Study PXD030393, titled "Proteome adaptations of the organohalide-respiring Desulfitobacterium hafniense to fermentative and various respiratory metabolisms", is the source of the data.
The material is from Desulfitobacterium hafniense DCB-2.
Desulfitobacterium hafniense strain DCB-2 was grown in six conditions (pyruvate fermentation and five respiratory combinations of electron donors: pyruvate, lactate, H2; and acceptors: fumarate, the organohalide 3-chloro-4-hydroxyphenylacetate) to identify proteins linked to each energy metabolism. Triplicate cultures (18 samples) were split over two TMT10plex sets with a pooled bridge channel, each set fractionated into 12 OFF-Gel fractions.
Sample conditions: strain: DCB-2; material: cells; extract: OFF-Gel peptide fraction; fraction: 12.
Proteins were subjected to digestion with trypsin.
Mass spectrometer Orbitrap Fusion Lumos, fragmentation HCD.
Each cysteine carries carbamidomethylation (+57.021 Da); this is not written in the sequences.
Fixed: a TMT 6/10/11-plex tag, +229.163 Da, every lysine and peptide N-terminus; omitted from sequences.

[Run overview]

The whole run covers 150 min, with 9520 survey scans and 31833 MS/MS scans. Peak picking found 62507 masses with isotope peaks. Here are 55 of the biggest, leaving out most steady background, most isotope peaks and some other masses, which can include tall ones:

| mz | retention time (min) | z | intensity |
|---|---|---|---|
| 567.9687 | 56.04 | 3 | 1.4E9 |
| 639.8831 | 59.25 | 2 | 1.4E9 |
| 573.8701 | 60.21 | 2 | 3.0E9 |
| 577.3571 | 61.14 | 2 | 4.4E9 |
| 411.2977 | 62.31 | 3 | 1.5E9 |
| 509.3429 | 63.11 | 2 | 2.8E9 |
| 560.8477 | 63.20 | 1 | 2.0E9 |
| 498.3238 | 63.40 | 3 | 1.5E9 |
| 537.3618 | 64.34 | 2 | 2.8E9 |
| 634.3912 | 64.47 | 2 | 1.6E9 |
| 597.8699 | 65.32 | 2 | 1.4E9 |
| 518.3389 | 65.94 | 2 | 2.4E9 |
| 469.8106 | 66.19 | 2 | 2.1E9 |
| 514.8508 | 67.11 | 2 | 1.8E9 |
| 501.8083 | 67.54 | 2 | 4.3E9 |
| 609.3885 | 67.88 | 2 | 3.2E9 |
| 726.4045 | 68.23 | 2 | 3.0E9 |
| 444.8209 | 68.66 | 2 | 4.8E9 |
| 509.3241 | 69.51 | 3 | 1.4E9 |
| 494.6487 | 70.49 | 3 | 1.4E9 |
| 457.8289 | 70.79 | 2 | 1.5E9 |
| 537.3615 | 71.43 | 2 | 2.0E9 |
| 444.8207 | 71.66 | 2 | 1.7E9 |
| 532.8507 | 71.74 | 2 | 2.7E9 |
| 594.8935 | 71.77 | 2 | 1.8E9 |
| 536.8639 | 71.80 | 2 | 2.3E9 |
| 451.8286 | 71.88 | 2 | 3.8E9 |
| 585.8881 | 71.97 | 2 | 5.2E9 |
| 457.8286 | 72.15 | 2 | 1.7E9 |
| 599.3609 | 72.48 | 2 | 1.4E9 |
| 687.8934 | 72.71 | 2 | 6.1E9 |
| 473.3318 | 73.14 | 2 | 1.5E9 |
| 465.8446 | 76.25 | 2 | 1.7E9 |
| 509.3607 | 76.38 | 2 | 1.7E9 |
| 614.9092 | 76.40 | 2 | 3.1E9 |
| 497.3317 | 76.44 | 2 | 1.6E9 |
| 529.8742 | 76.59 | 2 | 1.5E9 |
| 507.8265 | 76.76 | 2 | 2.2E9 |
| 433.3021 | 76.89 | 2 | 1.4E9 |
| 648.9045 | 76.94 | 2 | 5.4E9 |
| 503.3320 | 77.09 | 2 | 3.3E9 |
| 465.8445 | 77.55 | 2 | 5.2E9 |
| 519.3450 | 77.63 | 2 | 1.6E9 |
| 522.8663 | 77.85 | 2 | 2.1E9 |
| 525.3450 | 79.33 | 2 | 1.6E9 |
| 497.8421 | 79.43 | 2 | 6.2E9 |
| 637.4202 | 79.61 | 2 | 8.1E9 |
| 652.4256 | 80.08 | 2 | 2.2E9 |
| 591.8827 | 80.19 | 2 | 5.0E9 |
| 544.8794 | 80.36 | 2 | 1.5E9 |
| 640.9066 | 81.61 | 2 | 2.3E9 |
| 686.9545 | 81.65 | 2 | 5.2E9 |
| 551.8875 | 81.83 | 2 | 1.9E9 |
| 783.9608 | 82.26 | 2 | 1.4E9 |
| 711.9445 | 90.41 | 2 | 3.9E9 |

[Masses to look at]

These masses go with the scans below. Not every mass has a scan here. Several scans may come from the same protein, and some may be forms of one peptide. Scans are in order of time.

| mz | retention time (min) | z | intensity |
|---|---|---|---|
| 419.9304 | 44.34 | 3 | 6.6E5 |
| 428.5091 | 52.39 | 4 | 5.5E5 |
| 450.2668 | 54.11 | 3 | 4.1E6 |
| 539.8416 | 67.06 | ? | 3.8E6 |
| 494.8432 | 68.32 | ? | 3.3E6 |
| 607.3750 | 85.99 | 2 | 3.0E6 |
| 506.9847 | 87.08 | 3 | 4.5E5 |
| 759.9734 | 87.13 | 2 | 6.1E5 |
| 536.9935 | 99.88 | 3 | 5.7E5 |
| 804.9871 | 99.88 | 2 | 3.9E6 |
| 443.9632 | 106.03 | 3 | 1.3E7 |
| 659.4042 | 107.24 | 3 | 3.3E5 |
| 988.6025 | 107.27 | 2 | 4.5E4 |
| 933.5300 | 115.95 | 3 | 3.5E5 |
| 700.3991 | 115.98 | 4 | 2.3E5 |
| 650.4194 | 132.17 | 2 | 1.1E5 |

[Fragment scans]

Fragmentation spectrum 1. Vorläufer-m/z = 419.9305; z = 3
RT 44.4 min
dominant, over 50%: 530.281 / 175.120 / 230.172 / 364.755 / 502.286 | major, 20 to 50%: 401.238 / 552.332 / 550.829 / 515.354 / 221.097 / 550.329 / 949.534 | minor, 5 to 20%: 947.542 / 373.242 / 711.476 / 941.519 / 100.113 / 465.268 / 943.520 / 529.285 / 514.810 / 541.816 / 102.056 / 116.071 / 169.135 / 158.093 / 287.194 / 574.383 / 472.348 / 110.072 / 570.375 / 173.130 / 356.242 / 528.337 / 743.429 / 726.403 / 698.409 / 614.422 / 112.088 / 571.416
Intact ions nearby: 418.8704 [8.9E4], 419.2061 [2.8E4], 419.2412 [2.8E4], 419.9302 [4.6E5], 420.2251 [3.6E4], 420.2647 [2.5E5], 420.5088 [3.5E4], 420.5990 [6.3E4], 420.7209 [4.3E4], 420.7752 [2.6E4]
Peaks accounted for:
mz,ion
175.12,y1+ +R
364.76,y4++ +PVK
287.19,b1+ +G
401.24,b2+ +N
530.28,b3+ +E
726.40,b5+ +PV
158.09,y1-NH3+
515.35,y2-NH3+
614.42,y3-NH3+
711.48,y4-NH3+
356.24,y4-NH3++
373.24,a2+
502.29,a3+
698.41,a5+
102.06,Imm-E
112.09,Imm-R-NH3
230.17,intact tag
Top hit: GNEPVKR
Reliability: 0.99
Protein: Transposase IS116/IS110/IS902 family protein (Dhaf_1062, B8FRH0)

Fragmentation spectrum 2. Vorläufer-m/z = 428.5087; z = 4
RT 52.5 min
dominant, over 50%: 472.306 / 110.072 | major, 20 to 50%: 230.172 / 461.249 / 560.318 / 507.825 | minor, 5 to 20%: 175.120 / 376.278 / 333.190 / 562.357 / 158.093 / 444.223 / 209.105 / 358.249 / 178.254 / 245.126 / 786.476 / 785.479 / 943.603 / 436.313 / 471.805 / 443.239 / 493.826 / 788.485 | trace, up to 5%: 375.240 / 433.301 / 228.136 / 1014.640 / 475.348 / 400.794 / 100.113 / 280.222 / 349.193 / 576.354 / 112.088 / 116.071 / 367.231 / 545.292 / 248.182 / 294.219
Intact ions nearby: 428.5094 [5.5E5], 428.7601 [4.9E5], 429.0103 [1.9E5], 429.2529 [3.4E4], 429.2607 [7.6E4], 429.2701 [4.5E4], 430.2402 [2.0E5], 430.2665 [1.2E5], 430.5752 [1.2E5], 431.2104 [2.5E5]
Peaks accounted for:
mz,ion
175.12,y1+ +R
333.19,y3+ +AS
461.25,y4+ +Q
560.32,y5+ +V
349.19,y6++ +H
294.22,b1++ +K
358.25,b2++ +Q
943.60,b4+ +LD
472.31,b4++
1014.64,b5+ +A
507.83,b5++
576.35,b6++ +H
158.09,y1-NH3+
245.13,y2-NH3+
443.24,y4-H2O+
444.22,y4-NH3+
209.11,internal AH
228.14,internal VQ
110.07,Imm-H
112.09,Imm-R-NH3
230.17,intact tag
Top hit: KQLDAHVQASR
Reliability: 0.99
Protein: 2-succinylbenzoate--CoA ligase (menE, B8FTZ1)

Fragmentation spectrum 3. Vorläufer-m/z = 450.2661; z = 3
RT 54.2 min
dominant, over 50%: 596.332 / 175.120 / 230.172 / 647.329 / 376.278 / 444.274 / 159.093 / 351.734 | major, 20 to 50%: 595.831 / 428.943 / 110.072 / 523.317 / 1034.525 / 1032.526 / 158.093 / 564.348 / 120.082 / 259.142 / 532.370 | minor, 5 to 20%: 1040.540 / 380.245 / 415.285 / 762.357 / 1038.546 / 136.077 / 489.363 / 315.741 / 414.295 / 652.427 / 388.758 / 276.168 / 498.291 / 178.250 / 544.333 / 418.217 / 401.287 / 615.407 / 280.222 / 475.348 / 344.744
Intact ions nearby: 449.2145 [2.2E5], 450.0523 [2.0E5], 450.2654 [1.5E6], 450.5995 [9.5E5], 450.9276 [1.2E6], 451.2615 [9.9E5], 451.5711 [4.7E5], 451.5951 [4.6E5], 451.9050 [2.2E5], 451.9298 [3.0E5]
Peaks accounted for:
mz,ion
175.12,y1+ +R
276.17,y2+ +T
647.33,y5+ +GQW
762.36,y6+ +D
351.73,b2++ +KD
380.25,b3++ +G
444.27,b4++ +Q
158.09,y1-NH3+
259.14,y2-NH3+
159.09,Imm-W
230.17,intact tag
Top hit: KDGQWTR
Reliability: 0.99
Protein: 5-carboxymethyl-2-hydroxymuconate Delta-isomerase (Dhaf_3056, B8G018)

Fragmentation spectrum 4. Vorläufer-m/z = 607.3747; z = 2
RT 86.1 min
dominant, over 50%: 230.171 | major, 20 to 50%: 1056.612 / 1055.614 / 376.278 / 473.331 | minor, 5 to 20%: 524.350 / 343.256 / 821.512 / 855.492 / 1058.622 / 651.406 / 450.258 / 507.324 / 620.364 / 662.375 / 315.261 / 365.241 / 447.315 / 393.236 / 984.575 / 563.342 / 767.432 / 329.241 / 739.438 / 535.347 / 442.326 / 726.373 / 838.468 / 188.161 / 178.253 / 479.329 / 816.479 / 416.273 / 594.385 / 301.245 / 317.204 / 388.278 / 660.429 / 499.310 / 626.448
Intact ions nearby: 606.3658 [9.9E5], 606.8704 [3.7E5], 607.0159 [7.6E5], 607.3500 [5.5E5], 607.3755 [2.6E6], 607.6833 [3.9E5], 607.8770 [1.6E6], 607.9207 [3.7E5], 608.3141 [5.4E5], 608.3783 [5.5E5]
Peaks accounted for:
mz,ion
376.28,y1+ +K
447.32,y2+ +A
594.39,y3+ +F
651.41,y4+ +G
821.51,y6+ +GL
393.24,b1+ +Y
450.26,b2+ +G
563.34,b3+ +L
620.36,b4+ +G
767.43,b5+ +F
838.47,b6+ +A
365.24,a1+
535.35,a3+
739.44,a5+
230.17,intact tag
Top hit: YGLGFAK
Reliability: 0.99
Protein: Carbamoyl-phosphate synthase, large subunit (Dhaf_0352, B8G1P6)

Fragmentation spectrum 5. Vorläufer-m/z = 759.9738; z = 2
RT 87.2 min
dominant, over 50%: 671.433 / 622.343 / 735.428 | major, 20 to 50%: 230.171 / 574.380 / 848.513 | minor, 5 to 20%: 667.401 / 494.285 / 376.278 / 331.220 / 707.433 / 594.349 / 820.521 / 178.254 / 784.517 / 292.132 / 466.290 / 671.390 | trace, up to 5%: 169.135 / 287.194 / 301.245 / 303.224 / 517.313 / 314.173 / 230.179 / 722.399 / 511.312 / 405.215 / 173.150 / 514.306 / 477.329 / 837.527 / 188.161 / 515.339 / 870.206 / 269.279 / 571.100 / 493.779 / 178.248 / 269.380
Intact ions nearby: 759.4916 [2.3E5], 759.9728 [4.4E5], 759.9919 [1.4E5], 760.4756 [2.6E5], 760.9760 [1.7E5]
Peaks accounted for:
mz,ion
376.28,y1+ +K
477.33,y2+ +T
574.38,y3+ +P
671.43,y4+ +P
784.52,y5+ +I
331.22,b1+ +T
494.29,b2+ +Y
622.34,b3+ +Q
735.43,b4+ +L
848.51,b5+ +I
303.22,a1+
466.29,a2+
594.35,a3+
707.43,a4+
820.52,a5+
292.13,internal YQ
405.22,internal YQL
230.17,intact tag
Top hit: TYQLIPPTK
Reliability: 0.99
Protein: Stage 0 sporulation protein A homolog (Dhaf_4304, B8FUN9)

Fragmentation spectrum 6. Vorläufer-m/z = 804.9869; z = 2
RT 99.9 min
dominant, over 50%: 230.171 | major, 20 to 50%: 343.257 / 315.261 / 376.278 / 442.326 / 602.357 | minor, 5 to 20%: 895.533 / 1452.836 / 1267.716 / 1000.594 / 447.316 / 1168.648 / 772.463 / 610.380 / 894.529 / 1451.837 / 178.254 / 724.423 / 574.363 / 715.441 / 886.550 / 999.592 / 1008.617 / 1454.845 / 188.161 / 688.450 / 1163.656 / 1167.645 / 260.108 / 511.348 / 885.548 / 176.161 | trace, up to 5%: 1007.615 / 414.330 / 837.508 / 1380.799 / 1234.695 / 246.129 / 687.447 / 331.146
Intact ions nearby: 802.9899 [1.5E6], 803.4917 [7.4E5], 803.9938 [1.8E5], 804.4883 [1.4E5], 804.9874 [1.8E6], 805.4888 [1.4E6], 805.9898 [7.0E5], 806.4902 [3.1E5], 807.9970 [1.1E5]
Peaks accounted for:
mz,ion
376.28,y1+ +K
447.32,y2+ +A
610.38,y3+ +Y
724.42,y4+ +N
837.51,y5+ +L
894.53,y6+ +G
1007.62,y7+ +I
1167.65,y8+ +C
343.26,b1+ +I
442.33,b2+ +V
602.36,b3+ +C
715.44,b4+ +I
772.46,b5+ +G
885.55,b6+ +L
999.59,b7+ +N
315.26,a1+
414.33,a2+
574.36,a3+
687.45,a4+
260.11,internal VC
331.15,internal CIG
230.17,intact tag
Top hit: IVCIGLNYAK
Reliability: 0.99
Protein: 5-carboxymethyl-2-hydroxymuconate Delta-isomerase (Dhaf_3056, B8G018)

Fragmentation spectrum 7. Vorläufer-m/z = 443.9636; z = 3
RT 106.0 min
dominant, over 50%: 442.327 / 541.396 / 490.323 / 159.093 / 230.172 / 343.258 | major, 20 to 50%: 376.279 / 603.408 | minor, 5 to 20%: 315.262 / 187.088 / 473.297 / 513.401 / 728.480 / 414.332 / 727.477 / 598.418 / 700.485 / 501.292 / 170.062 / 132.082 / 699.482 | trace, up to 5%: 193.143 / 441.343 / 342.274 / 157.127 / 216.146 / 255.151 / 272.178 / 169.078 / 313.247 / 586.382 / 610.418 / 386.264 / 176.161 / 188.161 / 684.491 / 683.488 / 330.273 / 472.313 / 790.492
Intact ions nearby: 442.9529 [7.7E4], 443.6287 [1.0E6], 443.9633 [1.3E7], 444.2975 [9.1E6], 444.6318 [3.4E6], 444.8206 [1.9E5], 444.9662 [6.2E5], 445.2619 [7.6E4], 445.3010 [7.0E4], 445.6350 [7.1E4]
Peaks accounted for:
mz,ion
376.28,y1+ +K
490.32,y2+ +N
603.41,y3+ +L
343.26,b1+ +I
727.48,b4+ +DRL
472.31,y2-H2O+
473.30,y2-NH3+
315.26,a1+
699.48,a4+
230.17,intact tag
Top hit: IDRLLNK
Reliability: 0.60
Protein: Stage 0 sporulation protein A homolog (Dhaf_4304, B8FUN9), if the peptide is right

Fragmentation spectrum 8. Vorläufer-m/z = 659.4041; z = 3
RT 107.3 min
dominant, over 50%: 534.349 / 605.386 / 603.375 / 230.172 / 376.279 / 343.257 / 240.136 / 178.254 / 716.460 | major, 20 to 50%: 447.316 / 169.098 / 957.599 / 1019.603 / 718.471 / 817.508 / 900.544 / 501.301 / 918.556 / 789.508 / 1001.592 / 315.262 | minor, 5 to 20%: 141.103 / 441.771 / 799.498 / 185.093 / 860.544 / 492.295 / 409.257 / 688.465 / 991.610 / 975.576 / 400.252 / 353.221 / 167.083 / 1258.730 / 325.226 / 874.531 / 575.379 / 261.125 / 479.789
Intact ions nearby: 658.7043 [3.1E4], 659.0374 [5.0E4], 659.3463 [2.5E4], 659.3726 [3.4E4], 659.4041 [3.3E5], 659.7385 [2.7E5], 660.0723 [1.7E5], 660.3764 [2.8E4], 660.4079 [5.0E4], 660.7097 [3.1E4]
Peaks accounted for:
mz,ion
376.28,y1+ +K
447.32,y2+ +A
534.35,y3+ +S
605.39,y4+ +A
718.47,y5+ +L
789.51,y6+ +A
860.54,y7+ +A
957.60,y8+ +P
343.26,b1+ +I
603.38,b3+ +PY
716.46,b4+ +I
817.51,b5+ +T
918.56,b6+ +T
1019.60,b7+ +T
1258.73,b10+ +PAA
799.50,b5-H2O+
900.54,b6-H2O+
1001.59,b7-H2O+
315.26,a1+
575.38,a3+
688.47,a4+
991.61,a7+
141.10,internal PA-CO
169.10,internal PA
240.14,internal PAA
261.13,internal PY
353.22,internal PAAL
230.17,intact tag
Top hit: IPYITTTPAALASAK
Reliability: 0.99
Protein: Carbamoyl-phosphate synthase, large subunit (Dhaf_0352, B8G1P6)

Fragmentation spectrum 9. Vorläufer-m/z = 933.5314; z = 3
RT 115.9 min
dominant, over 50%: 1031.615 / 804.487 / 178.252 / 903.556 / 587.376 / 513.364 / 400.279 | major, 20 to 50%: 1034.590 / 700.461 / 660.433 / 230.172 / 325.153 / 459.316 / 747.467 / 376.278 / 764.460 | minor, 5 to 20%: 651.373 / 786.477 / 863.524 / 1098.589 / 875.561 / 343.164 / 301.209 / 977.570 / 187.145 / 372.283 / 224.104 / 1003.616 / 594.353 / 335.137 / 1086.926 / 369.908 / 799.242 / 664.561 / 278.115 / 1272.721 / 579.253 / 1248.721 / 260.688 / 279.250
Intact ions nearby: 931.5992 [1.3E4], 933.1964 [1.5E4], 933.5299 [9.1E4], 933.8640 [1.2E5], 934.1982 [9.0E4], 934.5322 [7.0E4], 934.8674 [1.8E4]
Peaks accounted for:
mz,ion
376.28,y1+ +K
594.35,y3+ +AM[+15.9949]
651.37,y4+ +G
764.46,y5+ +L
1098.59,y8+ +GNY
301.21,b1+ +A
400.28,b2+ +V
513.36,b3+ +I
660.43,b4+ +F
747.47,b5+ +S
804.49,b6+ +G
903.56,b7+ +V
1031.62,b8+ +Q
1272.72,b11+ +PSG
459.32,y2-CH4SO+
587.38,y4-CH4SO+
700.46,y5-CH4SO+
863.52,y6-CH4SO+
977.57,y7-CH4SO+
1034.59,y8-CH4SO+
1248.72,y10-CH4SO+
786.48,b6-H2O+
372.28,a2+
875.56,a7+
1003.62,a8+
278.12,internal NY
335.14,internal GNY
343.16,internal PSGT
230.17,intact tag
Top hit: AVIFSGVQPSGTITLGNYLGAM[+15.9949]K
Reliability: 0.99
Protein: Tryptophan--tRNA ligase (trpS, B8FS34)

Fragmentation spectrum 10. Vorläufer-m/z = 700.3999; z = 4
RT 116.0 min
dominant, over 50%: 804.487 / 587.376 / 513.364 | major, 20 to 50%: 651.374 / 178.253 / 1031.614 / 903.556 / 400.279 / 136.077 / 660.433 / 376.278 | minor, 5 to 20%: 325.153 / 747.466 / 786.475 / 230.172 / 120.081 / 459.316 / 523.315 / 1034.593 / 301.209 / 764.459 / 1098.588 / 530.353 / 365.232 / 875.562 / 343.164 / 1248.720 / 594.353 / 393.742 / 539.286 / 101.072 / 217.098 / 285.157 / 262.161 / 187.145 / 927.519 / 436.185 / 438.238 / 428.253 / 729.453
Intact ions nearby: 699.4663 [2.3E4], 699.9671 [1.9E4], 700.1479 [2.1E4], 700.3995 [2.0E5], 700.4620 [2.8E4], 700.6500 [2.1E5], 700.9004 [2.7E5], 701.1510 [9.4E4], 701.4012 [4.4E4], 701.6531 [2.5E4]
Same neutral mass as scan 9, in a different charge state and at about the same time. The peaks in common include scan 9's b6+, b7+, b8+, y1+, y3+, y4+, y5+ and y8+.
Peaks accounted for:
mz,ion
376.28,y1+ +K
523.32,y2+ +M[+15.9949]
262.16,y2++
594.35,y3+ +A
651.37,y4+ +G
764.46,y5+ +L
927.52,y6+ +Y
1098.59,y8+ +GN
301.21,b1+ +A
400.28,b2+ +V
513.36,b3+ +I
660.43,b4+ +F
747.47,b5+ +S
804.49,b6+ +G
903.56,b7+ +V
1031.61,b8+ +Q
459.32,y2-CH4SO+
530.35,y3-CH4SO+
587.38,y4-CH4SO+
1034.59,y8-CH4SO+
1248.72,y10-CH4SO+
729.45,b5-H2O+
786.48,b6-H2O+
875.56,a7+
285.16,internal GVQ
343.16,internal PSGT
101.07,Imm-Q
120.08,Imm-F
136.08,Imm-Y
230.17,intact tag
Top hit: AVIFSGVQPSGTITLGNYLGAM[+15.9949]K
Reliability: 0.99
Protein: Tryptophan--tRNA ligase (trpS, B8FS34)

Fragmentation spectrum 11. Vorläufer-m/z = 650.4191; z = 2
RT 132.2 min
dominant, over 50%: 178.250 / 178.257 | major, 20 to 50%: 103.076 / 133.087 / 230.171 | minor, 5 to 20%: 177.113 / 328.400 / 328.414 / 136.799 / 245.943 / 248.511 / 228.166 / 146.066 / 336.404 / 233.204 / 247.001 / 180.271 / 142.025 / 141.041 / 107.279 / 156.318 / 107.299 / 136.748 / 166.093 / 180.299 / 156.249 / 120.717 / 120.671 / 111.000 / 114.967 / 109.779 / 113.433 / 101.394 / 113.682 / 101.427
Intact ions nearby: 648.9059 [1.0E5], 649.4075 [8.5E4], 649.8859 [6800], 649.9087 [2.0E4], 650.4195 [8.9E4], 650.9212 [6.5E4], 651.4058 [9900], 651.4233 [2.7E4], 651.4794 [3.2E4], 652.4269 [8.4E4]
Peaks accounted for: none made
Top hit: unidentified

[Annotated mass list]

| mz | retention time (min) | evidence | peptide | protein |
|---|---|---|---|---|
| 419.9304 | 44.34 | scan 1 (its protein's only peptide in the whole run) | GNEPVKR | Transposase IS116/IS110/IS902 family protein (B8FRH0) (rests on one peptide) |
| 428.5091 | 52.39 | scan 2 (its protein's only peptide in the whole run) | KQLDAHVQASR | menE (rests on one peptide) |
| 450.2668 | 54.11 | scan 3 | KDGQWTR | 5-carboxymethyl-2-hydroxymuconate Delta-isomerase (B8G018) |
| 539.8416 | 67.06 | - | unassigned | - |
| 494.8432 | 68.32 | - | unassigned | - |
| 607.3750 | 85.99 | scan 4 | YGLGFAK | Carbamoyl-phosphate synthase, large subunit (B8G1P6) |
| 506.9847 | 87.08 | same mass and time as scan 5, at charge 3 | TYQLIPPTK | Stage 0 sporulation protein A homolog (B8FUN9) |
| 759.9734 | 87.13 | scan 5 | TYQLIPPTK | Stage 0 sporulation protein A homolog (B8FUN9) |
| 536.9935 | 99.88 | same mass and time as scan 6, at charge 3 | IVCIGLNYAK | 5-carboxymethyl-2-hydroxymuconate Delta-isomerase (B8G018) |
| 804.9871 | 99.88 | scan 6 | IVCIGLNYAK | 5-carboxymethyl-2-hydroxymuconate Delta-isomerase (B8G018) |
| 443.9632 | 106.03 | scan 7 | IDRLLNK (uncertain) | Stage 0 sporulation protein A homolog (B8FUN9), if the peptide is right |
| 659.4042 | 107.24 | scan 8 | IPYITTTPAALASAK | Carbamoyl-phosphate synthase, large subunit (B8G1P6) |
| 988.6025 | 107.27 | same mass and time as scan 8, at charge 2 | IPYITTTPAALASAK | Carbamoyl-phosphate synthase, large subunit (B8G1P6) |
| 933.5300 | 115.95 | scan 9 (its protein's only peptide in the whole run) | AVIFSGVQPSGTITLGNYLGAM[+15.9949]K | trpS (rests on one peptide) |
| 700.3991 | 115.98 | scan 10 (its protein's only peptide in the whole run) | AVIFSGVQPSGTITLGNYLGAM[+15.9949]K | trpS (rests on one peptide) |
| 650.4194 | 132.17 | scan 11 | unassigned | - |

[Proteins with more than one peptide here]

- Scans 3 and 6: 2 peptides of 5-carboxymethyl-2-hydroxymuconate Delta-isomerase (Dhaf_3056, B8G018). These scans cover residues 57-66 and 148-154 of its 251 residues.
- Scans 4 and 8: 2 peptides of Carbamoyl-phosphate synthase, large subunit (Dhaf_0352, B8G1P6). These scans cover residues 404-410 and 1035-1049 of its 1075 residues.